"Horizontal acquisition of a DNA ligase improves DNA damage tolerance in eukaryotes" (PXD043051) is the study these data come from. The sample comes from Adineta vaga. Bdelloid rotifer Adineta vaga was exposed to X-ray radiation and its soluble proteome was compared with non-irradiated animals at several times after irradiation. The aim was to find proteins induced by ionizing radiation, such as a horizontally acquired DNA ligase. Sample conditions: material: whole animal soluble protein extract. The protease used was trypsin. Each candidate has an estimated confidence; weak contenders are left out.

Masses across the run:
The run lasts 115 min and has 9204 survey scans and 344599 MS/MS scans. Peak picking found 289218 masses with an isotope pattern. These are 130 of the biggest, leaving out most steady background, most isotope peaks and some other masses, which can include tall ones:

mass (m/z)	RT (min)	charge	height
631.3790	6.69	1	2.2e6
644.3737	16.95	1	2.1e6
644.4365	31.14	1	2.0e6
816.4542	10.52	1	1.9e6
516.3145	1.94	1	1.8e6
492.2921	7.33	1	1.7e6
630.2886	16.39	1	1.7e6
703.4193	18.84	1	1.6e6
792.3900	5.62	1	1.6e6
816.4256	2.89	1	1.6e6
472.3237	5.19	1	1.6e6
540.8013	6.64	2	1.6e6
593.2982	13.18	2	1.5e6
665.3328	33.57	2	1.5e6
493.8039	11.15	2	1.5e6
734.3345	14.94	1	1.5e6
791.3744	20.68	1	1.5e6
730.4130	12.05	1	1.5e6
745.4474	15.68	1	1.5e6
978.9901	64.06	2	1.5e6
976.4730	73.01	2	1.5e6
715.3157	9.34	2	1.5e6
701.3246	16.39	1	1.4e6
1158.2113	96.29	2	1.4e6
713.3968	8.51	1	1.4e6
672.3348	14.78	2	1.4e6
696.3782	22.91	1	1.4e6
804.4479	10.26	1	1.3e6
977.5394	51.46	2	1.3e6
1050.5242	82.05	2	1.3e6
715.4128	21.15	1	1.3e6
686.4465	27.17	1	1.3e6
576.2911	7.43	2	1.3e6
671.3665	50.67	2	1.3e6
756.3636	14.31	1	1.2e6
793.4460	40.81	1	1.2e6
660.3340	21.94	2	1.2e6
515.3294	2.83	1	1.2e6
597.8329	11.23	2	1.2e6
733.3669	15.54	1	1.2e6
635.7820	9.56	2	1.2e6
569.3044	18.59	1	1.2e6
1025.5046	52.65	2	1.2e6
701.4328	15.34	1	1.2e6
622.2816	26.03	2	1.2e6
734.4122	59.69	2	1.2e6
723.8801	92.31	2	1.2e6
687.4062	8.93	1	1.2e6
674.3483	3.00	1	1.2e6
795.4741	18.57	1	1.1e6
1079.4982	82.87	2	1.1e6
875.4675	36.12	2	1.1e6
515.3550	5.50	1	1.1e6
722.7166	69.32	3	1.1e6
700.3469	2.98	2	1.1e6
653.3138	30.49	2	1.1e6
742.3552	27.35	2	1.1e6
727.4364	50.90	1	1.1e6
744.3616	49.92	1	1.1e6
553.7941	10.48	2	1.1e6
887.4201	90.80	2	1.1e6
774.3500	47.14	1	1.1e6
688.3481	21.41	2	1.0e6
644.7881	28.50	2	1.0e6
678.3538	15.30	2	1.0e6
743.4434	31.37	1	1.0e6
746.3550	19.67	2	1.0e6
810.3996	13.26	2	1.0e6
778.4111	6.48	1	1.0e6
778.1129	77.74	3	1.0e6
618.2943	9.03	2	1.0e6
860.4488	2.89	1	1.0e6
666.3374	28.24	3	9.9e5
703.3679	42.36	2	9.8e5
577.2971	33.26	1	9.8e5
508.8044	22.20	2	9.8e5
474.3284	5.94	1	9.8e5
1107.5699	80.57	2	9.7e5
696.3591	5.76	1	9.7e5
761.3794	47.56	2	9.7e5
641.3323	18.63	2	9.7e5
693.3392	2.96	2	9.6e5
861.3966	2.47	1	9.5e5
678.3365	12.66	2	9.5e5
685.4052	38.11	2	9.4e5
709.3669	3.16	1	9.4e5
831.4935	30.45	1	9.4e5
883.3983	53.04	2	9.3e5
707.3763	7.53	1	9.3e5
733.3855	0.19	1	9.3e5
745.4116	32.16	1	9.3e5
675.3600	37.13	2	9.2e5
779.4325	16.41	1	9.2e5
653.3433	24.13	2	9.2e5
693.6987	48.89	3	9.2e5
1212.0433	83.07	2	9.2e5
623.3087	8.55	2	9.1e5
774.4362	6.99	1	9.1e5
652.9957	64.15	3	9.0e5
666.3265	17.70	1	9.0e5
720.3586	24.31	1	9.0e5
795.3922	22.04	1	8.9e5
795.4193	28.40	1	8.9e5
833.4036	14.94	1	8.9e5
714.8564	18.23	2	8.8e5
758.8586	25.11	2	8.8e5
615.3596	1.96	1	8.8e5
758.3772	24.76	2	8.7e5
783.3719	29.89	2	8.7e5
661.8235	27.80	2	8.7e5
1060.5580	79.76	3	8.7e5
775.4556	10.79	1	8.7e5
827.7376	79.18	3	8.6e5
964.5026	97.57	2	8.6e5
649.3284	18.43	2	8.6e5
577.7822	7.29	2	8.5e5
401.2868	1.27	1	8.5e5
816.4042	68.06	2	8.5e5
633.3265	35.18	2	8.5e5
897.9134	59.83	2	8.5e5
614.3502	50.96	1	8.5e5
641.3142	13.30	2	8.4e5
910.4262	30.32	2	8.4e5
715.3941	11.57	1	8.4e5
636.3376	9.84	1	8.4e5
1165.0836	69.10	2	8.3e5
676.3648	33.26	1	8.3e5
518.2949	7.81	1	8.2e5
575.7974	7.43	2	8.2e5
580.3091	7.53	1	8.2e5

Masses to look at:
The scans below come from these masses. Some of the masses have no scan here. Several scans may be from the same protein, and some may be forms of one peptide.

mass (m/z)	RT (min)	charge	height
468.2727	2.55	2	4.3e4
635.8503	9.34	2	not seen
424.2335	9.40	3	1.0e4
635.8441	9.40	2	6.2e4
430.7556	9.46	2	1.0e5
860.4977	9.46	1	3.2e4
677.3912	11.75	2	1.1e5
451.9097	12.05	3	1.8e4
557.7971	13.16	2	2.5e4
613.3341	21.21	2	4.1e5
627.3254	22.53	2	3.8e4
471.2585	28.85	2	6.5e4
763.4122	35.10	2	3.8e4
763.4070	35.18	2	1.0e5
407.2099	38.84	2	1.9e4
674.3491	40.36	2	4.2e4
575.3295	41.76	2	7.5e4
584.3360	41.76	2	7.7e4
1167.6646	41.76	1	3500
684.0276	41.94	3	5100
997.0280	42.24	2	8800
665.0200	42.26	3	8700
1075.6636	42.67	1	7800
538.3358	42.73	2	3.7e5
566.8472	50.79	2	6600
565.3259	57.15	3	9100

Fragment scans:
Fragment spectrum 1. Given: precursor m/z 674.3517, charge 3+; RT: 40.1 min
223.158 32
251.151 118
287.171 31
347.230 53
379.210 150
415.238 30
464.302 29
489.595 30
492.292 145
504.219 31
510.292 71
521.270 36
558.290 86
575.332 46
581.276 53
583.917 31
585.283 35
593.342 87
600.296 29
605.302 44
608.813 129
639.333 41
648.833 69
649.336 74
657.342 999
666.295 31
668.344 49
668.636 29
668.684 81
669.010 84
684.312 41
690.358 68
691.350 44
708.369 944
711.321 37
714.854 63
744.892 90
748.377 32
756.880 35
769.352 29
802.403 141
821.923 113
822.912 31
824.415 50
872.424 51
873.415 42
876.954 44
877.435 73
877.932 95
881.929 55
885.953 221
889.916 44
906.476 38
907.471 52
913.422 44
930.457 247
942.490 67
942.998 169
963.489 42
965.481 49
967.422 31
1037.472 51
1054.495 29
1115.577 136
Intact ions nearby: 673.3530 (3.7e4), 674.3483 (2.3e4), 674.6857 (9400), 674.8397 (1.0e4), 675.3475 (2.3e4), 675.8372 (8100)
Assigned peaks: 223.158 a2 | 251.151 b2 | 379.210 b3 | 464.302 a4 | 492.292 b4 | 575.332 b5-H2O | 593.342 b5 | 648.833 y11-NH3++ | 649.336 y11-NH3++ iso1 | 657.342 y11++ | 668.344 precursor-H2O+++ | 668.684 precursor-H2O+++ iso1 | 690.358 b6-H2O | 708.369 b6 | 714.854 y12++ | 821.923 y14++ | 872.424 b15-H2O++ | 876.954 y15-H2O++ | 877.435 y15-NH3++ | 877.932 y15-NH3++ iso1 | 885.953 y15++ | 942.490 y16++
Potential peptides: {"HLQLTDVS(+27.99)GQKEYYAIK": 0.35}
Source protein: Pericentrin/AKAP-450 centrosomal targeting domain-containing protein (XAT740_LOCUS1149, A0A813QC24, Adineta ricciae), if the peptide is right

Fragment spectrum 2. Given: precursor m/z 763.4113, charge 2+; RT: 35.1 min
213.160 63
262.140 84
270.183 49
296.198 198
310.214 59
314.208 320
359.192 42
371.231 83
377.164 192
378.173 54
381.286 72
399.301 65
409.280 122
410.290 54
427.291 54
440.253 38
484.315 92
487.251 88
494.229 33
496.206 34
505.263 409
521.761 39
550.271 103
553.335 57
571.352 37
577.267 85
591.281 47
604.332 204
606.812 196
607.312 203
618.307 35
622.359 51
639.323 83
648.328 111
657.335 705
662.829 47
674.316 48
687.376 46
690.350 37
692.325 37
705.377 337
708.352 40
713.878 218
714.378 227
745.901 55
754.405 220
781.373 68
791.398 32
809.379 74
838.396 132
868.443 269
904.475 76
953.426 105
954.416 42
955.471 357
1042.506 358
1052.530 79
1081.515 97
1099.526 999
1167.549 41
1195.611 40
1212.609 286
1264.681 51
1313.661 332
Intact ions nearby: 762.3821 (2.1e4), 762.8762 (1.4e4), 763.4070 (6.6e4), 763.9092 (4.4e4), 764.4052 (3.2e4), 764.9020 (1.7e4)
Assigned peaks: 213.160 b2 | 262.140 y2 | 296.198 b3-H2O | 314.208 b3 | 359.192 int(TLGS) | 377.164 y3 | 409.280 b4-H2O | 427.291 b4 | 484.315 b5 | 487.251 y4-H2O | 505.263 y4 | 521.761 y9++ | 550.271 y10++ | 553.335 b6-H2O | 571.352 b6 | 604.332 y5 | 606.812 y11++ | 607.312 y11++ iso1 | 648.328 y12-H2O++ | 657.335 y12++ | 687.376 y6-H2O | 690.350 b13++ | 705.377 y6 | 713.878 y13++ | 714.378 y13++ iso1 | 754.405 precursor-H2O++ | 868.443 y7 | 904.475 b9-H2O | 955.471 y8 | 1042.506 y9 | 1081.515 y10-H2O | 1099.526 y10 | 1212.609 y11 | 1264.681 b12 | 1313.661 y12
Potential peptides: {"VLTLGSSYTVKDDK": 0.99}
Source protein: Pericentrin/AKAP-450 centrosomal targeting domain-containing protein (XAT740_LOCUS1149, A0A813QC24, Adineta ricciae)

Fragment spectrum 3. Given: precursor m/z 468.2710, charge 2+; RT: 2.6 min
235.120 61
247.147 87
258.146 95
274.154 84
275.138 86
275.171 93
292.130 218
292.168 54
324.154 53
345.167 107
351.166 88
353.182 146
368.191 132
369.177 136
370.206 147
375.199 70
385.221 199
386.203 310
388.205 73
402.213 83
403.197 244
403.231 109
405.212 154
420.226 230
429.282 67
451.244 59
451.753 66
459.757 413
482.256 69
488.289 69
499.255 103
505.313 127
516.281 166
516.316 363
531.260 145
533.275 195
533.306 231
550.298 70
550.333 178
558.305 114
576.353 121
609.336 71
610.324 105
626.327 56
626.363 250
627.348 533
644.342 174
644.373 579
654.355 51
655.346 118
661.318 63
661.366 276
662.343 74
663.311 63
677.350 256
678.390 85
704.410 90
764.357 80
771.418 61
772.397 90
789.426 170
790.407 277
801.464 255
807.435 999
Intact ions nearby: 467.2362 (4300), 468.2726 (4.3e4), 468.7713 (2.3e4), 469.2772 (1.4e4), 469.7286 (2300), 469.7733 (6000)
Assigned peaks: 258.146 y2-NH3 | 274.154 b2-H2O | 275.138 b2-NH3 | 275.171 y2 | 292.130 int(YQ) | 292.168 b2 | 370.206 int(QLQ) | 385.221 y3-H2O | 386.203 y3-NH3 | 402.213 b3-H2O | 403.197 b3-NH3 | 403.231 y3 | 405.212 int(YQL) | 420.226 b3 | 459.757 precursor-NH3++ | 505.313 a4 | 516.281 b4-NH3 | 516.316 y4 | 533.275 int(YQLQ) | 533.306 b4 | 627.348 y5-NH3 | 644.342 b5-NH3 | 644.373 y5 | 661.366 b5 | 771.418 b6-H2O | 772.397 b6-NH3 | 789.426 b6 | 790.407 y6-NH3 | 807.435 y6
Potential peptides: {"KYQLQQK": 0.99}
Source protein: Pericentrin/AKAP-450 centrosomal targeting domain-containing protein (XAT740_LOCUS1149, A0A813QC24, Adineta ricciae)

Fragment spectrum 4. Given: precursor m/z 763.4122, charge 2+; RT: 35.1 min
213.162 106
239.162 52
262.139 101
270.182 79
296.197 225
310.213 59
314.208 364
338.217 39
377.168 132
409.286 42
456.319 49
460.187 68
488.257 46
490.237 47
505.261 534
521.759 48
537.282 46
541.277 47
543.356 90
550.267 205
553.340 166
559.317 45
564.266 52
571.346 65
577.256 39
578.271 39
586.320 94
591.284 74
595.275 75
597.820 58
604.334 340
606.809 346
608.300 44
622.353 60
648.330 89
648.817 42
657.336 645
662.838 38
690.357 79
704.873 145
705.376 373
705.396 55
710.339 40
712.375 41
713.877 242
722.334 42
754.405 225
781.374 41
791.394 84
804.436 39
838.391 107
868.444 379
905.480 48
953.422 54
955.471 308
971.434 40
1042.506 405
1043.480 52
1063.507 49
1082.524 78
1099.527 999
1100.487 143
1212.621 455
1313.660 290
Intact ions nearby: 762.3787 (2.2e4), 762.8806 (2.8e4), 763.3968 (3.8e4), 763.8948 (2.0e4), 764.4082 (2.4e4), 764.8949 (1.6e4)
Same precursor as scan 2 and at about the same time. Recurring here: that scan's y9++, y10, y10++, y11, y11++, y12, y12++ and y13++.
Assigned peaks: 213.162 b2 | 262.139 y2 | 296.197 b3-H2O | 314.208 b3 | 377.168 y3 | 409.286 b4-H2O | 505.261 y4 | 521.759 y9++ | 550.267 y10++ | 553.340 b6-H2O | 571.346 b6 | 586.320 y5-H2O | 604.334 y5 | 606.809 y11++ | 648.330 y12-H2O++ | 648.817 y12-NH3++ | 657.336 y12++ | 690.357 b13++ | 704.873 y13-H2O++ | 705.376 y6 | 713.877 y13++ | 754.405 precursor-H2O++ | 868.444 y7 | 955.471 y8 | 1042.506 y9 | 1099.527 y10 | 1212.621 y11 | 1313.660 y12
Potential peptides: {"VLTLGSSYTVKDDK": 0.99}
Source protein: Pericentrin/AKAP-450 centrosomal targeting domain-containing protein (XAT740_LOCUS1149, A0A813QC24, Adineta ricciae)

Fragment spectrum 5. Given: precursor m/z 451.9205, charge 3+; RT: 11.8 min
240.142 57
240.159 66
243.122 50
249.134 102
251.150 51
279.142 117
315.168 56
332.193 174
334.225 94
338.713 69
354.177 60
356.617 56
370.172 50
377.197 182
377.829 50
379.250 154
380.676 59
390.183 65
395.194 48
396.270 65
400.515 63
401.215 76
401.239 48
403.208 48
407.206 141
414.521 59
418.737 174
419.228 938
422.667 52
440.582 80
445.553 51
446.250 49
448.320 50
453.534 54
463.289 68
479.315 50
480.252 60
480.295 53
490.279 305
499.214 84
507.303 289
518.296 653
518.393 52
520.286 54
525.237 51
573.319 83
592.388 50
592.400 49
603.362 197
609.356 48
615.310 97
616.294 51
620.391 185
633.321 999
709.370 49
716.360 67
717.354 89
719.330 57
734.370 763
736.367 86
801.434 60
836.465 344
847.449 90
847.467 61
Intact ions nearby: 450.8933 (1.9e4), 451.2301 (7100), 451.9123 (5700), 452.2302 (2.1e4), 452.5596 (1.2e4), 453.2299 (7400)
Assigned peaks: 249.134 b2-NH3 | 251.150 int(HL) | 315.168 y3-NH3 | 332.193 y3 | 379.250 b3 | 401.215 y4-H2O | 418.737 b7++ | 419.228 y4 | 446.250 precursor-NH3+++ | 490.279 b4-NH3 | 507.303 b4 | 518.296 y5 | 603.362 b5-NH3 | 615.310 y6-H2O | 616.294 y6-NH3 | 620.391 b5 | 633.321 y6 | 716.360 y7-H2O | 717.354 y7-NH3 | 734.370 y7 | 836.465 b7 | 847.449 y8
Potential peptides: {"KHLQLTDVSGQK": 0.99}
Source protein: Pericentrin/AKAP-450 centrosomal targeting domain-containing protein (XAT740_LOCUS1149, A0A813QC24, Adineta ricciae)

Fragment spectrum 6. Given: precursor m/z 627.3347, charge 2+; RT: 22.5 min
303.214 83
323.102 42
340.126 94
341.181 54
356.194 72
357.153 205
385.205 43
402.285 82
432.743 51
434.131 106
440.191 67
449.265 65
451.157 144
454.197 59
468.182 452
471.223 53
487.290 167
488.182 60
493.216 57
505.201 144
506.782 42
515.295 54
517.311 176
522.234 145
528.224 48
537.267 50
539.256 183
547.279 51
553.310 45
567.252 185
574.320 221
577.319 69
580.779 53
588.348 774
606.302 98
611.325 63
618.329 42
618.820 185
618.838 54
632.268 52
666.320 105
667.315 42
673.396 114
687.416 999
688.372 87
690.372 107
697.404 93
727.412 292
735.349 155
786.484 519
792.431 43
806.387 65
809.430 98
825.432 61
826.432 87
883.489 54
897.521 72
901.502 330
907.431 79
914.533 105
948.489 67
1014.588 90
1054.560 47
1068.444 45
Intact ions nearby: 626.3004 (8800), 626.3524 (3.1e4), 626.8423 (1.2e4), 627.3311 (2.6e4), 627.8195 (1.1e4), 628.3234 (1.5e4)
Assigned peaks: 303.214 y2 | 323.102 b3-NH3 | 340.126 b3 | 357.153 int(NNQ) | 402.285 y3 | 440.191 a4 | 449.265 y8-NH3++ | 451.157 b4-NH3 | 468.182 b4 | 517.311 y4 | 539.256 a5 | 567.252 b5 | 588.348 y5 | 618.329 precursor-H2O++ | 618.820 precursor-NH3++ | 666.320 b6 | 687.416 y6 | 786.484 y7 | 897.521 y8-NH3 | 914.533 y8
Potential peptides: {"(-17.03)-QNNQVVADVKR": 0.99}
Source protein: Pericentrin/AKAP-450 centrosomal targeting domain-containing protein (XAT740_LOCUS1149, A0A813QC24, Adineta ricciae)

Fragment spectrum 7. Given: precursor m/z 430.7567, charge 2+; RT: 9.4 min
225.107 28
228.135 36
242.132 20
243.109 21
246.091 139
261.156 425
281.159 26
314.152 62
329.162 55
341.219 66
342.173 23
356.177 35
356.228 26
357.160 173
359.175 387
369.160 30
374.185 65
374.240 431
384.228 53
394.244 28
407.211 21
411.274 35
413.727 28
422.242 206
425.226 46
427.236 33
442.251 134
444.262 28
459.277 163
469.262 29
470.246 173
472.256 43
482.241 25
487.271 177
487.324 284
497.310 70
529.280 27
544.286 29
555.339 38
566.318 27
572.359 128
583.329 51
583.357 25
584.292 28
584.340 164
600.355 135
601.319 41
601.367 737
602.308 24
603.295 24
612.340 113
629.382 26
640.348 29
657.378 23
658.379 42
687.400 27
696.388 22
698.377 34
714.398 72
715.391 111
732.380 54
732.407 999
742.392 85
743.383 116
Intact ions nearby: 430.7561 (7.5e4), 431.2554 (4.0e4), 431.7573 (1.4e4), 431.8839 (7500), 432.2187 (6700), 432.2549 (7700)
Assigned peaks: 228.135 int(NL) | 242.132 b2-H2O | 246.091 int(MN) | 261.156 y3 | 341.219 int(NLL) | 356.177 b3-H2O | 356.228 y4-H2O | 357.160 b3-NH3 | 359.175 int(MNL) | 374.185 b3 | 374.240 y4 | 422.242 precursor-NH3++ | 459.277 a4 | 469.262 b4-H2O | 470.246 b4-NH3 | 472.256 int(MNLL) | 487.271 b4 | 487.324 y5 | 572.359 a5 | 583.329 b5-NH3 | 584.340 y6-NH3 | 600.355 b5 | 601.367 y6 | 629.382 a6 | 640.348 b6-NH3 | 657.378 b6 | 696.388 b7-H2O | 714.398 b7 | 732.407 y7
Potential peptides: {"KMNLLGGK": 0.90, "KMNLIGGK": 0.10}
Leucine and isoleucine cannot be told apart here.
Source protein: Pericentrin/AKAP-450 centrosomal targeting domain-containing protein (XAT740_LOCUS1149, A0A813QC24, Adineta ricciae)

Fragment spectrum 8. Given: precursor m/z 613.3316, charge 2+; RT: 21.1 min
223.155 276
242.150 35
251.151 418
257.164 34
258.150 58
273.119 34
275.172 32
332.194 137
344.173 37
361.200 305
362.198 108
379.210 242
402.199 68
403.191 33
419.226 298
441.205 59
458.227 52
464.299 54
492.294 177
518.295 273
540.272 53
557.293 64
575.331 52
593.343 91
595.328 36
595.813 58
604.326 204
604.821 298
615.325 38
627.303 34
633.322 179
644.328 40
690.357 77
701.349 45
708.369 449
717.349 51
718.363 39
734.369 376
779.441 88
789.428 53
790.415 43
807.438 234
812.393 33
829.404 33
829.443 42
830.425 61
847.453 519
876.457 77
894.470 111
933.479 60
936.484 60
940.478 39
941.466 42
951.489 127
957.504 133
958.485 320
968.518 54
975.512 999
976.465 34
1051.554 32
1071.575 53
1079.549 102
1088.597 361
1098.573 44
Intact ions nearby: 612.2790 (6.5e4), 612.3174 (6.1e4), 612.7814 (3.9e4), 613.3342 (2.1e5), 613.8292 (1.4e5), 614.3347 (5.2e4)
Relative to scan 5, the neutral mass is about 128.09 Da lighter. The peaks in common include scan 5's y3, y4, y5, y6, y7 and y8. Shifted by that mass: scan 5's b4 to 379.210 (b3 here), b5 to 492.294 (b4 here), b7 to 708.369 (b6 here).
Assigned peaks: 223.155 a2 | 242.150 int(LQ) | 251.151 b2 | 257.164 y2-H2O | 273.119 int(SGQ) | 275.172 y2 | 332.194 y3 | 361.200 b3-H2O | 379.210 b3 | 402.199 y4-NH3 | 419.226 y4 | 458.227 int(QLTD) | 464.299 a4 | 492.294 b4 | 518.295 y5 | 575.331 b5-H2O | 593.343 b5 | 604.326 precursor-H2O++ | 604.821 precursor-NH3++ | 633.322 y6 | 690.357 b6-H2O | 708.369 b6 | 717.349 y7-NH3 | 734.369 y7 | 779.441 a7 | 789.428 b7-H2O | 790.415 b7-NH3 | 807.438 b7 | 829.443 y8-H2O | 830.425 y8-NH3 | 847.453 y8 | 876.457 b8-H2O | 894.470 b8 | 933.479 b9-H2O | 951.489 b9 | 957.504 y9-H2O | 958.485 y9-NH3 | 975.512 y9 | 1051.554 a10 | 1071.575 y10-NH3 | 1079.549 b10 | 1088.597 y10
Potential peptides: {"HLQLTDVSGQK": 0.99}
Source protein: Pericentrin/AKAP-450 centrosomal targeting domain-containing protein (XAT740_LOCUS1149, A0A813QC24, Adineta ricciae)

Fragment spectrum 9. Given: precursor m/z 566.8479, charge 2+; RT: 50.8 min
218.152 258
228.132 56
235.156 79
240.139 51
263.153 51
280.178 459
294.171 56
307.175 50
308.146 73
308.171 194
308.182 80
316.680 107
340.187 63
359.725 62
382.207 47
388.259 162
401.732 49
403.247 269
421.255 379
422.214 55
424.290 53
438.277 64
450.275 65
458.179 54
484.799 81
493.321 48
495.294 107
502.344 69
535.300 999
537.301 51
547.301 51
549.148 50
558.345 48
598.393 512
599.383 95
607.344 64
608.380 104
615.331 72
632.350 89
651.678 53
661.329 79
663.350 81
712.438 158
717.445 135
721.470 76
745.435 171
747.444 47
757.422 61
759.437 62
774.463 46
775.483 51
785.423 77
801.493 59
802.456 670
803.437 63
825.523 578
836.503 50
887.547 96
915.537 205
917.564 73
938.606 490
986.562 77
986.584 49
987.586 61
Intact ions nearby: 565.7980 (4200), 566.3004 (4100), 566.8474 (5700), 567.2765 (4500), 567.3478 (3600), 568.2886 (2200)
Assigned peaks: 218.152 y2 | 228.132 int(LN) | 280.178 a2 | 308.171 b2 | 316.680 b5++ | 382.207 int(NPLG) | 388.259 y4 | 401.732 b7++ | 403.247 b3-H2O | 421.255 b3 | 535.300 b4 | 598.393 y6 | 615.331 b5-NH3 | 632.350 b5 | 712.438 y7 | 717.445 a6 | 745.435 b6 | 774.463 a7 | 785.423 b7-NH3 | 802.456 b7 | 825.523 y8 | 887.547 a8 | 915.537 b8 | 938.606 y9 | 986.584 b9 | 987.586 b9 iso1
Potential peptides: {"H(+57.02)ILNPLGLAK": 0.80, "(+57.02)-HILNPLGLAK": 0.05}
The fragments leave the site open.
Source protein: Pericentrin/AKAP-450 centrosomal targeting domain-containing protein (XAT740_LOCUS1149, A0A813QC24, Adineta ricciae)

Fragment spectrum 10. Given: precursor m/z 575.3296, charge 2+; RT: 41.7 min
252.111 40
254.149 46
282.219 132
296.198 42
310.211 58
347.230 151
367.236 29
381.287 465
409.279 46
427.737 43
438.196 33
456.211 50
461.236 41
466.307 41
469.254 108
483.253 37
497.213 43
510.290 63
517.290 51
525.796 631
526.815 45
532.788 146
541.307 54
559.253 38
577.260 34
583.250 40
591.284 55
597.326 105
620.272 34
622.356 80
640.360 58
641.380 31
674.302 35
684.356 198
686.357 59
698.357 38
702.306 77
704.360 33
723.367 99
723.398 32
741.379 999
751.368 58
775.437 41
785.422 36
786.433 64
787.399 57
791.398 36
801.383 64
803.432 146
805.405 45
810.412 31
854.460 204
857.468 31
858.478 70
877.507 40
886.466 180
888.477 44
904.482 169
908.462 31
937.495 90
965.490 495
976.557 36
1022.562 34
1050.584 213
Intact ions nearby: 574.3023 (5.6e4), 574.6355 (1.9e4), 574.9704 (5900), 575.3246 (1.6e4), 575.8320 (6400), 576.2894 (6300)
Against scan 2, this peptide measures about 376.16 Da lighter. Moved by the same mass, divided by the ion's charge: that scan's y12 to 937.495 (y9 here), y12++ to 469.254 (y9++ here), y13++ to 525.796 (y10++ here).
Assigned peaks: 254.149 int(T(-18.01)LG) | 296.198 b3 | 310.211 int(LT(-18.01)L) | 347.230 y3 | 367.236 int(LT(-18.01)LG) | 381.287 a4 | 409.279 b4 | 427.737 y8++ | 466.307 b5 | 469.254 y9++ | 510.290 y4 | 517.290 y10-NH3++ | 525.796 y10++ | 597.326 y5 | 622.356 b7-H2O | 640.360 b7 | 684.356 y6 | 723.367 y7-H2O | 741.379 y7 | 775.437 a8 | 785.422 b8-H2O | 803.432 b8 | 854.460 y8 | 886.466 b9-H2O | 904.482 b9 | 937.495 y9 | 1050.584 y10
Potential peptides: {"VLT(-18.01)LGSSYTVK": 0.65, "VIT(-18.01)LGSSYTVK": 0.25}
Leucine and isoleucine cannot be told apart here.
Source protein: Pericentrin/AKAP-450 centrosomal targeting domain-containing protein (XAT740_LOCUS1149, A0A813QC24, Adineta ricciae)

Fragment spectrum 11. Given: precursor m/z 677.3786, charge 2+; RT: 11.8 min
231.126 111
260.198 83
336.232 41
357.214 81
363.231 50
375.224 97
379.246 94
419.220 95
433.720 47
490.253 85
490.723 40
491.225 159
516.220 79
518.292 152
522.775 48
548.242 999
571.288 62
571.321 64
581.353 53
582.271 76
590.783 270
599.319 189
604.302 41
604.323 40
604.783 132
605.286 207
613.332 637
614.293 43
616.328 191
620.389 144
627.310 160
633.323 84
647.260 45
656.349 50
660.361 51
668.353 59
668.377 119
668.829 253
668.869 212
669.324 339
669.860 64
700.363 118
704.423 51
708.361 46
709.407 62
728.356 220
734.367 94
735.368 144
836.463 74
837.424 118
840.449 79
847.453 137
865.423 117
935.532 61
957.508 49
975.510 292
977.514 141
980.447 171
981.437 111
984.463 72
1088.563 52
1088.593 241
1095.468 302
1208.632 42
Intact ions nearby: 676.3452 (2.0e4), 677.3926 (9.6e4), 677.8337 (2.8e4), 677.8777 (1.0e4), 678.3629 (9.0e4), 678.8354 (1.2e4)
The same neutral mass as scan 5, in a different charge state and at about the same time. The peaks in common include scan 5's b3, b5, b7, y4, y5, y6, y7 and y8.
Assigned peaks: 379.246 b3 | 419.220 y4 | 518.292 y5 | 604.323 b11++ | 613.332 y11++ | 620.389 b5 | 633.323 y6 | 668.377 precursor-H2O++ | 668.869 precursor-NH3++ | 734.367 y7 | 836.463 b7 | 847.453 y8 | 935.532 b8 | 957.508 y9-H2O | 975.510 y9 | 1088.593 y10 | 1208.632 y11-NH3
Potential peptides: {"KHLQLTDVSGQK": 0.99}
Source protein: Pericentrin/AKAP-450 centrosomal targeting domain-containing protein (XAT740_LOCUS1149, A0A813QC24, Adineta ricciae)

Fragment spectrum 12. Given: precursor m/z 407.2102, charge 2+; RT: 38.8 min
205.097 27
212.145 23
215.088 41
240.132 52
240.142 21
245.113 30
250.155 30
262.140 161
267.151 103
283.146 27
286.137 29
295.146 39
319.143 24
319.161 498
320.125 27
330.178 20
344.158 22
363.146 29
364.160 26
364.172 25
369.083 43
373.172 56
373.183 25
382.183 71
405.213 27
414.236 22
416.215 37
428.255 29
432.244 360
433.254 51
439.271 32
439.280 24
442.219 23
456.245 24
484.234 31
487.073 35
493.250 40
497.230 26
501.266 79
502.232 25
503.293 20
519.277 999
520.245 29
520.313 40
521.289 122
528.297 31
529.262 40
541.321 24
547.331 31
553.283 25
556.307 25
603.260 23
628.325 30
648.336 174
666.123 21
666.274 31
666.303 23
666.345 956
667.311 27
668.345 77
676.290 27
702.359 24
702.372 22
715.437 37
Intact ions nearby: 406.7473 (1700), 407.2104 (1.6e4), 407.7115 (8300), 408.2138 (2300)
Assigned peaks: 245.113 y2-NH3 | 262.140 y2 | 267.151 a2 | 295.146 b2 | 319.161 y3 | 373.172 int(SIGD) | 405.213 int(FSIG) | 414.236 y4-H2O | 432.244 y4 | 501.266 y5-H2O | 519.277 y5 | 648.336 y6-H2O | 666.345 y6 | 667.311 b6
Potential peptides: {"FFSIGDK": 0.98}
Source protein: Pericentrin/AKAP-450 centrosomal targeting domain-containing protein (XAT740_LOCUS1149, A0A813QC24, Adineta ricciae)

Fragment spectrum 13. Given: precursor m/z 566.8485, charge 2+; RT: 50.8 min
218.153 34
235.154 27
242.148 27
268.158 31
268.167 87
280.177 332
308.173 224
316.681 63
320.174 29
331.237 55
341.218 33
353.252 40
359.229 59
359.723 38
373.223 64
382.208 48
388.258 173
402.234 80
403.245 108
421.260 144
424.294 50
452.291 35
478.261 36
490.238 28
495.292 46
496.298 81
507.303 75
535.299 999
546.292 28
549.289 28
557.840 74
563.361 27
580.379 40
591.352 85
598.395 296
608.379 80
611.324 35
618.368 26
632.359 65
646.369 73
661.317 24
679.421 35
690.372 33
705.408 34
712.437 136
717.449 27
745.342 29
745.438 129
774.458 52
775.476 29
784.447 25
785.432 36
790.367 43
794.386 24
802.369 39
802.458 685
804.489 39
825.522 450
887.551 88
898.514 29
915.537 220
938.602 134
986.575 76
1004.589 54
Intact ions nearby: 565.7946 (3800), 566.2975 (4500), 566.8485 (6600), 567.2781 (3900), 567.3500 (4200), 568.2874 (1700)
Assigned peaks: 218.153 y2 | 268.167 int(PLG) | 280.177 a2 | 308.173 b2 | 316.681 b5++ | 331.237 y3 | 341.218 int(ILN) | 373.223 b6++ | 382.208 int(NPLG) | 388.258 y4 | 403.245 b3-H2O | 421.260 b3 | 452.291 int(PLGLA) | 507.303 a4 | 535.299 b4 | 557.840 precursor-H2O++ | 598.395 y6 | 632.359 b5 | 712.437 y7 | 745.438 b6 | 784.447 b7-H2O | 785.432 b7-NH3 | 802.458 b7 | 825.522 y8 | 887.551 a8 | 898.514 b8-NH3 | 915.537 b8 | 938.602 y9 | 986.575 b9
Potential peptides: {"H(+57.02)ILNPLGLAK": 0.75, "(+57.02)-HILNPLGLAK": 0.15}
The fragments leave the site open.
Source protein: Pericentrin/AKAP-450 centrosomal targeting domain-containing protein (XAT740_LOCUS1149, A0A813QC24, Adineta ricciae)

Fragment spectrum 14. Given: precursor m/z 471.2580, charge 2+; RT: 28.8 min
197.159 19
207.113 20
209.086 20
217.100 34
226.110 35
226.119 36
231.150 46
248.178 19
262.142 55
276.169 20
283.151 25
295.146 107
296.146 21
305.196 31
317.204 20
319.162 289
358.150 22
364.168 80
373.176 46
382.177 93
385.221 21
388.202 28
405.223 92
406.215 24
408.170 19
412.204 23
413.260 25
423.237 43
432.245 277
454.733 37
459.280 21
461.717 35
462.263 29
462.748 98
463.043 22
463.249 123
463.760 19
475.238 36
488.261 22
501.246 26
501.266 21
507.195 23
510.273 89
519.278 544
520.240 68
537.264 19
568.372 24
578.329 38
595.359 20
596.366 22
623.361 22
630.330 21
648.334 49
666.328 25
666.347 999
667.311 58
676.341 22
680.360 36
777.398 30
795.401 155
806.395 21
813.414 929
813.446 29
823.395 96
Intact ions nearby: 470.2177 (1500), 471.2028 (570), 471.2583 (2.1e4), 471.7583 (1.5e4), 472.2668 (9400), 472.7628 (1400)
Compared with scan 12, the neutral mass is about 128.10 Da heavier. Recurring here: scan 12's y2, y3, y4, y5 and y6. Shifted by that mass: scan 12's b2 to 423.237 (b3 here), b6 to 795.401 (b7 here).
Assigned peaks: 248.178 a2 | 262.142 y2 | 276.169 b2 | 295.146 int(FF) | 319.162 y3 | 364.168 int(FFS-H2O) | 382.177 int(FFS) | 405.223 b3-H2O | 406.215 b3-NH3 | 423.237 b3 | 432.245 y4 | 462.748 precursor-NH3++ | 501.266 y5-H2O | 510.273 b4 | 519.278 y5 | 595.359 a5 | 623.361 b5 | 648.334 y6-H2O | 666.347 y6 | 777.398 b7-H2O | 795.401 b7 | 813.414 y7
Potential peptides: {"KFFSIGDK": 0.99}
Source protein: Pericentrin/AKAP-450 centrosomal targeting domain-containing protein (XAT740_LOCUS1149, A0A813QC24, Adineta ricciae)

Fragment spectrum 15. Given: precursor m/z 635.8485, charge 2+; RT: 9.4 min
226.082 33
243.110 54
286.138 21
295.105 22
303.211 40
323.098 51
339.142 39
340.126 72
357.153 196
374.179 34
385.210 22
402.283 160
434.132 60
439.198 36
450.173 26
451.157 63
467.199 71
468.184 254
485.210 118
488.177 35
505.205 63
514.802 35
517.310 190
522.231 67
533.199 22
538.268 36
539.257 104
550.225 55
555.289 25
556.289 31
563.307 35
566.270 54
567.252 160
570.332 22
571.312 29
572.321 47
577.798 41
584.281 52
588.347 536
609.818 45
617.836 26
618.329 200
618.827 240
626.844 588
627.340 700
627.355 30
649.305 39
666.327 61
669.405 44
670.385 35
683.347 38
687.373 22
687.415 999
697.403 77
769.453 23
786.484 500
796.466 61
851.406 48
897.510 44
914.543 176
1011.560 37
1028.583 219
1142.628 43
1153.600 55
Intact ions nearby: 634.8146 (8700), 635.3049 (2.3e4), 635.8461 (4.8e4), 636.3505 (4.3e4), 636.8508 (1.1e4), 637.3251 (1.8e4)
Compared with scan 6, the neutral mass is about 17.03 Da heavier. The peaks in common include scan 6's y2, y3, y4, y5, y6, y7 and y8. Shifted by that mass: that scan's b3 to 357.153, b4 to 485.210, b5 to 584.281, b6 to 683.347.
Assigned peaks: 226.082 b2-NH3 | 243.110 b2 | 286.138 int(VAD) | 303.211 y2 | 339.142 b3-H2O | 340.126 b3-NH3 | 357.153 b3 | 385.210 int(VVAD) | 402.283 y3 | 467.199 b4-H2O | 468.184 b4-NH3 | 485.210 b4 | 517.310 y4 | 563.307 y10-NH3++ | 566.270 b5-H2O | 567.252 b5-NH3 | 570.332 y5-H2O | 584.281 b5 | 588.347 y5 | 626.844 precursor-H2O++ | 627.340 precursor-NH3++ | 666.327 b6-NH3 | 669.405 y6-H2O | 670.385 y6-NH3 | 683.347 b6 | 687.415 y6 | 769.453 y7-NH3 | 786.484 y7 | 851.406 b8-H2O | 897.510 y8-NH3 | 914.543 y8 | 1011.560 y9-NH3 | 1028.583 y9 | 1142.628 y10
Potential peptides: {"QNNQVVADVKR": 0.99}
Source protein: Pericentrin/AKAP-450 centrosomal targeting domain-containing protein (XAT740_LOCUS1149, A0A813QC24, Adineta ricciae)

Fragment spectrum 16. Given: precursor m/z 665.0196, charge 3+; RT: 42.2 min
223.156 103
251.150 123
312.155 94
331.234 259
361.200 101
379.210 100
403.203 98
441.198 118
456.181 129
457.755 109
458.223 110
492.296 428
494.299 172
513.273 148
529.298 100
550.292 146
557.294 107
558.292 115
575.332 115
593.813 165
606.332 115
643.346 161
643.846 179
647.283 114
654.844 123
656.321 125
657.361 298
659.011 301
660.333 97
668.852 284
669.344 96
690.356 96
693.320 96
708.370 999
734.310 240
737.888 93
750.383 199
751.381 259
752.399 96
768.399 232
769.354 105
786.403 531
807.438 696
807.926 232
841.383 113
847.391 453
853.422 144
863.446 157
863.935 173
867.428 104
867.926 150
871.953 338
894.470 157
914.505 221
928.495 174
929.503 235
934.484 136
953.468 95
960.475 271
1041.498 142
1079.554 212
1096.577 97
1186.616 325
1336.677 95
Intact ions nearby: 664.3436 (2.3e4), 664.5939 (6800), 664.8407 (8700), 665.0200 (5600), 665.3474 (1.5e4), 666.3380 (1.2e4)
Relative to scan 8, this peptide measures about 767.39 Da heavier. Recurring here: scan 8's b2, b3, b4, b6, b7, b8 and b10. Moved by the same mass: that scan's y4 to 1186.616 (y10 here).
Assigned peaks: 223.156 a2 | 251.150 b2 | 331.234 y3 | 361.200 b3-H2O | 379.210 b3 | 456.181 int(EYY) | 457.755 y7++ | 458.223 int(QLTD) | 492.296 b4 | 494.299 y4 | 513.273 y8-NH3++ | 550.292 y9++ | 575.332 b5-H2O | 593.813 y10++ | 643.346 y11++ | 643.846 y11++ iso1 | 657.361 y5 | 659.011 precursor-H2O+++ | 660.333 b12-NH3++ | 668.852 b12++ | 690.356 b6-H2O | 708.370 b6 | 750.383 b13++ | 751.381 y13++ | 768.399 y6-H2O | 786.403 y6 | 807.438 b7 | 807.926 y14++ | 863.446 y15-NH3++ | 867.428 b15++ | 867.926 b15++ iso1 | 871.953 y15++ | 894.470 b8 | 914.505 y7 | 928.495 y16++ | 1079.554 b10 | 1186.616 y10 | 1336.677 b12
Potential peptides: {"HLQLTDVSGQKEYYAIK": 0.99}
Source protein: Pericentrin/AKAP-450 centrosomal targeting domain-containing protein (XAT740_LOCUS1149, A0A813QC24, Adineta ricciae)

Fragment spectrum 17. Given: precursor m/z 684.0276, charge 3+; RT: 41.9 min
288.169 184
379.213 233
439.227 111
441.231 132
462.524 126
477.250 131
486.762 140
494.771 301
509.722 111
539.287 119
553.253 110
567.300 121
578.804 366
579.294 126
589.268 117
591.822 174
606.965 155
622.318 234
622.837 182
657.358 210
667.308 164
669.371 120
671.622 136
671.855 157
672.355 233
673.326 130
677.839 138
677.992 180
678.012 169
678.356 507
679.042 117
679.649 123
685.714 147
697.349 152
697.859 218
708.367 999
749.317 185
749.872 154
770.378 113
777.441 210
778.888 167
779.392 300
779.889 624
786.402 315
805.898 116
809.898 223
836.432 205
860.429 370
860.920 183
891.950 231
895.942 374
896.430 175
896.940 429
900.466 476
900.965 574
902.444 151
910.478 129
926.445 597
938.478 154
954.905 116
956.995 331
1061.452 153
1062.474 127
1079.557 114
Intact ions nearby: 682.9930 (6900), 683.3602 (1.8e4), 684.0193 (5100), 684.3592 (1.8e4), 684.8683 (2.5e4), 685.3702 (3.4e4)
Relative to scan 16, this peptide measures about 57.02 Da heavier. Shared peaks include scan 16's b3, b6, b10, y5 and y6. Shifted by that mass, divided by the ion's charge: that scan's b12++ to 697.349, b13++ to 778.888, b15++ to 895.942, y9++ to 578.804, y10++ to 622.318.
Assigned peaks: 288.169 b5-H2O++ | 379.213 b3 | 439.227 b8-NH3++ | 477.250 y7-H2O++ | 578.804 y9++ | 622.318 y10++ | 657.358 y5 | 671.855 y11++ | 672.355 y11++ iso1 | 678.012 precursor-H2O+++ | 678.356 precursor-NH3+++ | 697.349 b12++ | 708.367 b6 | 770.378 b13-NH3++ | 778.888 b13++ | 779.392 b13++ iso1 | 779.889 y13++ | 786.402 y6 | 836.432 y14++ | 860.429 b14++ | 891.950 y15-NH3++ | 895.942 b15++ | 900.466 y15++ | 900.965 y15++ iso1 | 956.995 y16++ | 1079.557 b10
Potential peptides: {"HLQLTDVSGQK(+57.02)EYYAIK": 0.90}
Source protein: Pericentrin/AKAP-450 centrosomal targeting domain-containing protein (XAT740_LOCUS1149, A0A813QC24, Adineta ricciae)

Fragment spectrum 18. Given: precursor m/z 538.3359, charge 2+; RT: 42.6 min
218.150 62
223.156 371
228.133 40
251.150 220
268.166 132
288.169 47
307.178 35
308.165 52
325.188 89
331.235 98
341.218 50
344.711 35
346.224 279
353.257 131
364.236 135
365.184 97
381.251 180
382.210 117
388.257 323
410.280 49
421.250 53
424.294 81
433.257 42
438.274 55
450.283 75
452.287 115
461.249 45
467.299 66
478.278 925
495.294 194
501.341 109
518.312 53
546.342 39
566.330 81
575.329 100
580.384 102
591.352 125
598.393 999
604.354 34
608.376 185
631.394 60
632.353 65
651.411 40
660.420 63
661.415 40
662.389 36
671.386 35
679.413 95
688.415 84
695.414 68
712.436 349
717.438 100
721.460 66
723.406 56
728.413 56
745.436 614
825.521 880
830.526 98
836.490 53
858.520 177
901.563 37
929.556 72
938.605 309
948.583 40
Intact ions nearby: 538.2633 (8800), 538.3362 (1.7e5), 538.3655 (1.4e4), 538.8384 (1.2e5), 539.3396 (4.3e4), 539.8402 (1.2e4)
Assigned peaks: 218.150 y2 | 223.156 a2 | 228.133 int(LN) | 251.150 b2 | 268.166 int(PLG) | 288.169 b5++ | 325.188 int(LNP) | 331.235 y3 | 341.218 int(ILN) | 344.711 b6++ | 346.224 b3-H2O | 364.236 b3 | 381.251 int(PLGL) | 382.210 int(NPLG) | 388.257 y4 | 421.250 b8-NH3++ | 438.274 int(ILNP) | 450.283 a4 | 452.287 int(PLGLA) | 461.249 b4-NH3 | 478.278 b4 | 501.341 y5 | 575.329 b5 | 598.393 y6 | 660.420 a6 | 671.386 b6-NH3 | 688.415 b6 | 695.414 y7-NH3 | 712.436 y7 | 717.438 a7 | 728.413 b7-NH3 | 745.436 b7 | 825.521 y8 | 830.526 a8 | 858.520 b8 | 901.563 a9 | 929.556 b9 | 938.605 y9
Potential peptides: {"HILNPLGLAK": 0.99}
Source protein: Pericentrin/AKAP-450 centrosomal targeting domain-containing protein (XAT740_LOCUS1149, A0A813QC24, Adineta ricciae)

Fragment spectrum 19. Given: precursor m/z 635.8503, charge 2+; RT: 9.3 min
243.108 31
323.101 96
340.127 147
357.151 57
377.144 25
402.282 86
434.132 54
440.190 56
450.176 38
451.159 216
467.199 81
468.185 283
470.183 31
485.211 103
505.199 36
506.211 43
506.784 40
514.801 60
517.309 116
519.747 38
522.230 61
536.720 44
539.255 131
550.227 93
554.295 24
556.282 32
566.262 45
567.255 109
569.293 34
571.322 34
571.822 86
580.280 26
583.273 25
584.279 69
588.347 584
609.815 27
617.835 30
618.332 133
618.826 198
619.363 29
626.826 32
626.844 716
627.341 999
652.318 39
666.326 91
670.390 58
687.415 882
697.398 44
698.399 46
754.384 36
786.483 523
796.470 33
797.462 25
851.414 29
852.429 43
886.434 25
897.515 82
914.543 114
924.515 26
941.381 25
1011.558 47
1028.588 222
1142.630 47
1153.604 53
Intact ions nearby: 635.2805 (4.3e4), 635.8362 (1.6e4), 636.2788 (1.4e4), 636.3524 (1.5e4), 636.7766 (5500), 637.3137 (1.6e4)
The same precursor as scan 15 and at about the same time. Shared peaks include that scan's y3, y4, y5, y6, y7, y8, y9 and y10.
Assigned peaks: 243.108 b2 | 340.127 b3-NH3 | 357.151 b3 | 402.282 y3 | 467.199 b4-H2O | 468.185 b4-NH3 | 485.211 b4 | 514.801 y9++ | 517.309 y4 | 556.282 a5 | 567.255 b5-NH3 | 571.322 y5-NH3 | 571.822 y10++ | 584.279 b5 | 588.347 y5 | 626.844 precursor-H2O++ | 627.341 precursor-H2O++ iso1 | 666.326 b6-NH3 | 670.390 y6-NH3 | 687.415 y6 | 754.384 b7 | 786.483 y7 | 897.515 y8-NH3 | 914.543 y8 | 1011.558 y9-NH3 | 1028.588 y9 | 1142.630 y10
Potential peptides: {"QNNQVVADVKR": 0.99}
Source protein: Pericentrin/AKAP-450 centrosomal targeting domain-containing protein (XAT740_LOCUS1149, A0A813QC24, Adineta ricciae)

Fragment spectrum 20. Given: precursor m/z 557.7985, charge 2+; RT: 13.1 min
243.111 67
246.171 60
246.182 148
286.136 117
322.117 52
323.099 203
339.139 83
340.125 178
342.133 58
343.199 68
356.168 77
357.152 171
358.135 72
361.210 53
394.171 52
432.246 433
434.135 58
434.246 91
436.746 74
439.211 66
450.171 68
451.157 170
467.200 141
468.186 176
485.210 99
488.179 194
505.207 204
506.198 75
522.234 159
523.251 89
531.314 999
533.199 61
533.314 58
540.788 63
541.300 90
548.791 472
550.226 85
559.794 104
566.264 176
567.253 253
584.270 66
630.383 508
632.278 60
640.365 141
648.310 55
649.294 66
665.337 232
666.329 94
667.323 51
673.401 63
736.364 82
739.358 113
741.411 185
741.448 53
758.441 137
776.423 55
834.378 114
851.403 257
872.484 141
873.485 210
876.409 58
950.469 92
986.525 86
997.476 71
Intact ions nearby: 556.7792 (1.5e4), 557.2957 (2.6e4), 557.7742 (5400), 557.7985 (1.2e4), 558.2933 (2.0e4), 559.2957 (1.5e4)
Against scan 15, this peptide measures about 156.10 Da lighter. The peaks in common include scan 15's b2, b3 and b4. Shifted by that mass: that scan's y3 to 246.182 (y2 here), y4 to 361.210 (y3 here), y5 to 432.246 (y4 here), y6 to 531.314 (y5 here), y7 to 630.383 (y6 here).
Assigned peaks: 243.111 b2 | 246.182 y2 | 339.139 b3-H2O | 340.125 b3-NH3 | 343.199 y3-H2O | 357.152 b3 | 361.210 y3 | 432.246 y4 | 436.746 y8++ | 467.200 b4-H2O | 468.186 b4-NH3 | 485.210 b4 | 531.314 y5 | 548.791 precursor-H2O++ | 566.264 b5-H2O | 567.253 b5-NH3 | 630.383 y6 | 665.337 b6-H2O | 741.411 y7-NH3 | 758.441 y7 | 851.403 b8-H2O | 872.484 y8 | 950.469 b9-H2O | 986.525 y9
Potential peptides: {"QNNQVVADVK": 0.99}
Source protein: Pericentrin/AKAP-450 centrosomal targeting domain-containing protein (XAT740_LOCUS1149, A0A813QC24, Adineta ricciae)

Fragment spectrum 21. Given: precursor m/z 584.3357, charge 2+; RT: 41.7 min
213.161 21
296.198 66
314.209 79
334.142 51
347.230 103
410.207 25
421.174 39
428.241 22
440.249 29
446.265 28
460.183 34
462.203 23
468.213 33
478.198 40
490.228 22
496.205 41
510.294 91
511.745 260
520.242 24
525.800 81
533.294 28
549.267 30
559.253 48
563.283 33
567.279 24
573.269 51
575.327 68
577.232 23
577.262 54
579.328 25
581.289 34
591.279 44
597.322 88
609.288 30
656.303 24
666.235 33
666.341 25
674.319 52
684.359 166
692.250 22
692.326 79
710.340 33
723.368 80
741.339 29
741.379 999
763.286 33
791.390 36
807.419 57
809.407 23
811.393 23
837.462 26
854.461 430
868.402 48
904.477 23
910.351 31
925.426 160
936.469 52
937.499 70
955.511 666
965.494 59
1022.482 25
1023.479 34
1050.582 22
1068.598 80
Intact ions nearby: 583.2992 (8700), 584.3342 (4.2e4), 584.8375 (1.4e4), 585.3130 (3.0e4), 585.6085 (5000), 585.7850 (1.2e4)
Against scan 2, the neutral mass is about 358.15 Da lighter. The peaks in common include that scan's b2 and b3. Shifted by that mass: that scan's y6 to 347.230 (y3 here), y7 to 510.294 (y4 here), y8 to 597.322 (y5 here), y9 to 684.359 (y6 here), y10 to 741.379 (y7 here).
Assigned peaks: 213.161 b2 | 296.198 b3-H2O | 314.209 b3 | 347.230 y3 | 510.294 y4 | 525.800 y10-H2O++ | 575.327 precursor-H2O++ | 597.322 y5 | 666.341 y6-H2O | 684.359 y6 | 723.368 y7-H2O | 741.379 y7 | 854.461 y8 | 904.477 b9-H2O | 937.499 y9-H2O | 955.511 y9 | 1050.582 y10-H2O | 1068.598 y10
Potential peptides: {"VLTLGSSYTVK": 0.90, "VITLGSSYTVK": 0.10}
Leucine and isoleucine cannot be told apart here.
Source protein: Pericentrin/AKAP-450 centrosomal targeting domain-containing protein (XAT740_LOCUS1149, A0A813QC24, Adineta ricciae)
Further peaks fit a co-eluting peptide: FPGGSYDDAIK/2 at m/z 585.28, with 446.265 y4 | 868.402 y8 | 925.426 y9 | 1022.482 y10

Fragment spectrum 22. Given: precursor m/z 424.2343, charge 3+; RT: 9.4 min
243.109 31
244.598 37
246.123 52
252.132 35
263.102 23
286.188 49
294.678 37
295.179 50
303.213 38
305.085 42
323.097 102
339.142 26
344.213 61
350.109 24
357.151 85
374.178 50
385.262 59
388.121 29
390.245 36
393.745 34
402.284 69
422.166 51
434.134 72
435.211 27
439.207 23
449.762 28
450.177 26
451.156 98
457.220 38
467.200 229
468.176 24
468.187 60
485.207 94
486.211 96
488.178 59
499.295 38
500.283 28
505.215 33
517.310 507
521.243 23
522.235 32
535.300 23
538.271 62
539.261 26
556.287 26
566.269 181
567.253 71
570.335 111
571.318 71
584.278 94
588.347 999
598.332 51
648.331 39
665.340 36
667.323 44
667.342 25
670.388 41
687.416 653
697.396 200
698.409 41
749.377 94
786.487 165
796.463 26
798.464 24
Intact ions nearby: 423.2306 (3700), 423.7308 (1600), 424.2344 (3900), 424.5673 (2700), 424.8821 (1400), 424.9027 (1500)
Same neutral mass as scan 15, at another charge and at about the same time. Recurring here: scan 15's b4, b5, y2, y3, y4, y5, y6 and y7.
Assigned peaks: 243.109 b2 | 286.188 y2-NH3 | 294.678 y5++ | 303.213 y2 | 339.142 b3-H2O | 344.213 y6++ | 357.151 b3 | 385.262 y3-NH3 | 393.745 y7++ | 402.284 y3 | 467.200 b4-H2O | 468.187 b4-NH3 | 485.207 b4 | 499.295 y4-H2O | 500.283 y4-NH3 | 517.310 y4 | 556.287 a5 | 566.269 b5-H2O | 567.253 b5-NH3 | 570.335 y5-H2O | 571.318 y5-NH3 | 584.278 b5 | 588.347 y5 | 665.340 b6-H2O | 670.388 y6-NH3 | 687.416 y6 | 786.487 y7
Potential peptides: {"QNNQVVADVKR": 0.99}
Source protein: Pericentrin/AKAP-450 centrosomal targeting domain-containing protein (XAT740_LOCUS1149, A0A813QC24, Adineta ricciae)

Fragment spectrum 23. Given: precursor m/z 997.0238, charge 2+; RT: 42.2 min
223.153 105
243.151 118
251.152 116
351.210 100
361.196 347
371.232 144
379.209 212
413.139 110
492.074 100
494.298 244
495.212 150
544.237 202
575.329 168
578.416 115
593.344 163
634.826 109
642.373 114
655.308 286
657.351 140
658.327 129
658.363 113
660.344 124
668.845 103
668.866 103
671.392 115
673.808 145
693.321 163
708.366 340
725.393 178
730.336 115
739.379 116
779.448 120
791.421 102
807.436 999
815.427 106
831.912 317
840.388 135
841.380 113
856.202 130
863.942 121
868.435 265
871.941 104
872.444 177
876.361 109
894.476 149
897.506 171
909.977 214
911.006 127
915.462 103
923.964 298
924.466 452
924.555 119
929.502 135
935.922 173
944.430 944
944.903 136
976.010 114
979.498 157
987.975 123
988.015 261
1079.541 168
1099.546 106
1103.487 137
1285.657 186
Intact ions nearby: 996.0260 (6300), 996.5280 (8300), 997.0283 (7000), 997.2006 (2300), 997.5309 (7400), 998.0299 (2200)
The same neutral mass as scan 16, at another charge and at about the same time. The peaks in common include scan 16's b6, b7, b8, b10, b12++, y4, y5 and y15++.
Assigned peaks: 223.153 a2 | 251.152 b2 | 351.210 a3 | 361.196 b3-H2O | 379.209 b3 | 494.298 y4 | 575.329 b5-H2O | 593.344 b5 | 634.826 y11-NH3++ | 657.351 y5 | 660.344 b12-NH3++ | 668.845 b12++ | 708.366 b6 | 807.436 b7 | 831.912 b14++ | 871.941 y15++ | 872.444 y15++ iso1 | 894.476 b8 | 915.462 b16-NH3++ | 923.964 b16++ | 924.466 b16++ iso1 | 988.015 precursor-H2O++ | 1079.541 b10 | 1285.657 y11
Potential peptides: {"HLQLTDVSGQKEYYAIK": 0.99}
Source protein: Pericentrin/AKAP-450 centrosomal targeting domain-containing protein (XAT740_LOCUS1149, A0A813QC24, Adineta ricciae)

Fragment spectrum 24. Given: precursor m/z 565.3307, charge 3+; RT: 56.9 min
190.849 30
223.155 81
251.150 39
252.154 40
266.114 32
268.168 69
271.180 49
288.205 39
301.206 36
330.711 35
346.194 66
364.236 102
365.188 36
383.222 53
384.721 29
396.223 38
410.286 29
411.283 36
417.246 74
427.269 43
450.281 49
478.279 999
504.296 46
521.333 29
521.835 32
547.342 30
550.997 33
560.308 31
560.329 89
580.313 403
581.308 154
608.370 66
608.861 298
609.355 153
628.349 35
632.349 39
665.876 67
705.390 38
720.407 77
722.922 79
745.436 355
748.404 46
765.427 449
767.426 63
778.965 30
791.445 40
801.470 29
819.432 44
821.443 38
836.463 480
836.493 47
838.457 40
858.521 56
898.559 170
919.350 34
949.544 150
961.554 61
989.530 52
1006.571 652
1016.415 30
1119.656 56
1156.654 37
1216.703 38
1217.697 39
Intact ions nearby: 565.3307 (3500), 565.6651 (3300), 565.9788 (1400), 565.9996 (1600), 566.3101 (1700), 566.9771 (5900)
Against scan 18, the neutral mass is about 618.31 Da heavier. Recurring here: that scan's b2, b3, b4, b7 and b8. Moved by the same mass: scan 18's y2 to 836.463 (y6 here), y3 to 949.544 (y7 here), y4 to 1006.571 (y8 here), y5 to 1119.656 (y9 here), y6 to 1216.703 (y10 here).
Assigned peaks: 223.155 a2 | 251.150 b2 | 268.168 int(PLG) | 271.180 y2-NH3 | 288.205 y2 | 364.236 b3 | 383.222 y5++ | 417.246 y3 | 427.269 int(GLAK(+57.02)) | 450.281 a4 | 478.279 b4 | 560.329 y9++ | 580.313 y4 | 608.861 y10++ | 665.876 y11++ | 745.436 b7 | 748.404 y5-NH3 | 765.427 y5 | 778.965 y13++ | 819.432 y6-NH3 | 836.463 y6 | 858.521 b8 | 949.544 y7 | 989.530 y8-NH3 | 1006.571 y8 | 1119.656 y9 | 1216.703 y10 | 1217.697 y10 iso1
Potential peptides: {"HILNPLGLAK(+57.02)YEIR": 0.90}
Source protein: Pericentrin/AKAP-450 centrosomal targeting domain-containing protein (XAT740_LOCUS1149, A0A813QC24, Adineta ricciae)

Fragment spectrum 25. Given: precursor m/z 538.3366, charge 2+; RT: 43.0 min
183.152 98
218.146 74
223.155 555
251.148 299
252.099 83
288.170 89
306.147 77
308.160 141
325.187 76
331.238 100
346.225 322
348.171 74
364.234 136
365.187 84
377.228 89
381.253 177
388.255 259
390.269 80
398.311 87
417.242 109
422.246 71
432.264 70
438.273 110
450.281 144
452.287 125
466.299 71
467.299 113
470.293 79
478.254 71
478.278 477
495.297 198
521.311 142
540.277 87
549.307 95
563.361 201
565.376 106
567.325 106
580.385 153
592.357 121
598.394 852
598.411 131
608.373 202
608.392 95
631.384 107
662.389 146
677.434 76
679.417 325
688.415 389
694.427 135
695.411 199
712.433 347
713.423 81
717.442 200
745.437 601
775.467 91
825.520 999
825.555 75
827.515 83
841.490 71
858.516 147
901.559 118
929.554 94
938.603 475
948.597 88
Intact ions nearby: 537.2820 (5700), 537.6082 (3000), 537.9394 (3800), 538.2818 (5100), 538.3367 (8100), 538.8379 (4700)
Same precursor as scan 18 and at about the same time. Recurring here: scan 18's b9, y2, y3, y4, y6, y7, y8 and y9.
Assigned peaks: 218.146 y2 | 223.155 a2 | 251.148 b2 | 288.170 b5++ | 325.187 int(LNP) | 331.238 y3 | 346.225 b3-H2O | 364.234 b3 | 388.255 y4 | 438.273 int(ILNP) | 450.281 a4 | 452.287 int(PLGLA) | 478.278 b4 | 598.394 y6 | 688.415 b6 | 695.411 y7-NH3 | 712.433 y7 | 717.442 a7 | 745.437 b7 | 825.520 y8 | 841.490 b8-NH3 | 858.516 b8 | 901.559 a9 | 929.554 b9 | 938.603 y9
Potential peptides: {"HILNPLGLAK": 0.99}
Source protein: Pericentrin/AKAP-450 centrosomal targeting domain-containing protein (XAT740_LOCUS1149, A0A813QC24, Adineta ricciae)

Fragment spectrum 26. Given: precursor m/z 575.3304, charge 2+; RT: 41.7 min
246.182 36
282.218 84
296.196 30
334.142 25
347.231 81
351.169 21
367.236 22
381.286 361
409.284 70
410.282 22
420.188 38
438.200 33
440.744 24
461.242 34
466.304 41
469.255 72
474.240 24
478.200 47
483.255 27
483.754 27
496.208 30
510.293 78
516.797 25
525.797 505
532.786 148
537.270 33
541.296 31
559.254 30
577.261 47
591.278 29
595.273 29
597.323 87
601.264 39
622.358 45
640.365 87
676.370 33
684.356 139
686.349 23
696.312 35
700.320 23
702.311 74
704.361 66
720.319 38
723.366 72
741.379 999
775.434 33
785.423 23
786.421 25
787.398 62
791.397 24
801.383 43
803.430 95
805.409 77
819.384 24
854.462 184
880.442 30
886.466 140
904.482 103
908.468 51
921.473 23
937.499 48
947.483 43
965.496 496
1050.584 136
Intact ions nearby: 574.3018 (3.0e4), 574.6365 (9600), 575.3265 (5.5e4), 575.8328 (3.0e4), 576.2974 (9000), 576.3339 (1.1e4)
Compared with scan 21, this peptide measures about 18.01 Da lighter. Shared peaks include that scan's y3, y4, y5, y6, y7 and y8. Shifted by that mass: that scan's b3 to 296.196, y9 to 937.499, y10 to 1050.584.
Assigned peaks: 246.182 y2 | 296.196 b3 | 347.231 y3 | 367.236 int(LT(-18.01)LG) | 381.286 a4 | 409.284 b4 | 466.304 b5 | 469.255 y9++ | 510.293 y4 | 516.797 y10-H2O++ | 525.797 y10++ | 597.323 y5 | 622.358 b7-H2O | 640.365 b7 | 684.356 y6 | 723.366 y7-H2O | 741.379 y7 | 775.434 a8 | 785.423 b8-H2O | 803.430 b8 | 854.462 y8 | 886.466 b9-H2O | 904.482 b9 | 937.499 y9 | 1050.584 y10
Potential peptides: {"VLT(-18.01)LGSSYTVK": 0.65, "VIT(-18.01)LGSSYTVK": 0.25}
Leucine and isoleucine cannot be told apart here.
Source protein: Pericentrin/AKAP-450 centrosomal targeting domain-containing protein (XAT740_LOCUS1149, A0A813QC24, Adineta ricciae)

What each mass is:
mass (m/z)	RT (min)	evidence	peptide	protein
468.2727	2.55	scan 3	KYQLQQK	Pericentrin/AKAP-450 centrosomal targeting domain-containing protein (A0A813QC24)
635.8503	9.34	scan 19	QNNQVVADVKR	Pericentrin/AKAP-450 centrosomal targeting domain-containing protein (A0A813QC24)
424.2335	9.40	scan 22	QNNQVVADVKR	Pericentrin/AKAP-450 centrosomal targeting domain-containing protein (A0A813QC24)
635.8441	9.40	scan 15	QNNQVVADVKR	Pericentrin/AKAP-450 centrosomal targeting domain-containing protein (A0A813QC24)
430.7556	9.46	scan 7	KMNLLGGK	Pericentrin/AKAP-450 centrosomal targeting domain-containing protein (A0A813QC24)
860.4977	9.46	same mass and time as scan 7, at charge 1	KMNLLGGK	Pericentrin/AKAP-450 centrosomal targeting domain-containing protein (A0A813QC24)
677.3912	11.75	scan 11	KHLQLTDVSGQK	Pericentrin/AKAP-450 centrosomal targeting domain-containing protein (A0A813QC24)
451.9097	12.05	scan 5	KHLQLTDVSGQK	Pericentrin/AKAP-450 centrosomal targeting domain-containing protein (A0A813QC24)
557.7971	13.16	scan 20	QNNQVVADVK	Pericentrin/AKAP-450 centrosomal targeting domain-containing protein (A0A813QC24)
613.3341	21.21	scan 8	HLQLTDVSGQK	Pericentrin/AKAP-450 centrosomal targeting domain-containing protein (A0A813QC24)
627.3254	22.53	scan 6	(-17.03)-QNNQVVADVKR	Pericentrin/AKAP-450 centrosomal targeting domain-containing protein (A0A813QC24)
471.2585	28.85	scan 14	KFFSIGDK	Pericentrin/AKAP-450 centrosomal targeting domain-containing protein (A0A813QC24)
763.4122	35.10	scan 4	VLTLGSSYTVKDDK	Pericentrin/AKAP-450 centrosomal targeting domain-containing protein (A0A813QC24)
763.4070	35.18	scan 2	VLTLGSSYTVKDDK	Pericentrin/AKAP-450 centrosomal targeting domain-containing protein (A0A813QC24)
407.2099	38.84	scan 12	FFSIGDK	Pericentrin/AKAP-450 centrosomal targeting domain-containing protein (A0A813QC24)
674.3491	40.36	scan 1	HLQLTDVS(+27.99)GQKEYYAIK (only a guess)	Pericentrin/AKAP-450 centrosomal targeting domain-containing protein (A0A813QC24), if the peptide is right
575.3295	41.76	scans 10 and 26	VLT(-18.01)LGSSYTVK (I or L uncertain)	Pericentrin/AKAP-450 centrosomal targeting domain-containing protein (A0A813QC24)
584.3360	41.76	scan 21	VLTLGSSYTVK	Pericentrin/AKAP-450 centrosomal targeting domain-containing protein (A0A813QC24)
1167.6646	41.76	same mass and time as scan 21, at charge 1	VLTLGSSYTVK	Pericentrin/AKAP-450 centrosomal targeting domain-containing protein (A0A813QC24)
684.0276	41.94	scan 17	HLQLTDVSGQK(+57.02)EYYAIK	Pericentrin/AKAP-450 centrosomal targeting domain-containing protein (A0A813QC24)
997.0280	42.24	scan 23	HLQLTDVSGQKEYYAIK	Pericentrin/AKAP-450 centrosomal targeting domain-containing protein (A0A813QC24)
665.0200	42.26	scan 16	HLQLTDVSGQKEYYAIK	Pericentrin/AKAP-450 centrosomal targeting domain-containing protein (A0A813QC24)
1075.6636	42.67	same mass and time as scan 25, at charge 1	HILNPLGLAK	Pericentrin/AKAP-450 centrosomal targeting domain-containing protein (A0A813QC24)
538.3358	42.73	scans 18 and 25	HILNPLGLAK	Pericentrin/AKAP-450 centrosomal targeting domain-containing protein (A0A813QC24)
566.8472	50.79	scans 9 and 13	H(+57.02)ILNPLGLAK (site uncertain)	Pericentrin/AKAP-450 centrosomal targeting domain-containing protein (A0A813QC24)
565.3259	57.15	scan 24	HILNPLGLAK(+57.02)YEIR	Pericentrin/AKAP-450 centrosomal targeting domain-containing protein (A0A813QC24)

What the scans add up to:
- Scans 2, 3, 4, 5, 6, 7, 8, 9, 10, 11, 12, 13, 14, 15, 16, 17, 18, 19, 20, 21, 22, 23, 24, 25 and 26: 13 peptides of Pericentrin/AKAP-450 centrosomal targeting domain-containing protein (XAT740_LOCUS1149, A0A813QC24, Adineta ricciae). These scans cover residues 412-432, 448-498 and 535-542 of its 569 residues. Scan 1 may belong here too.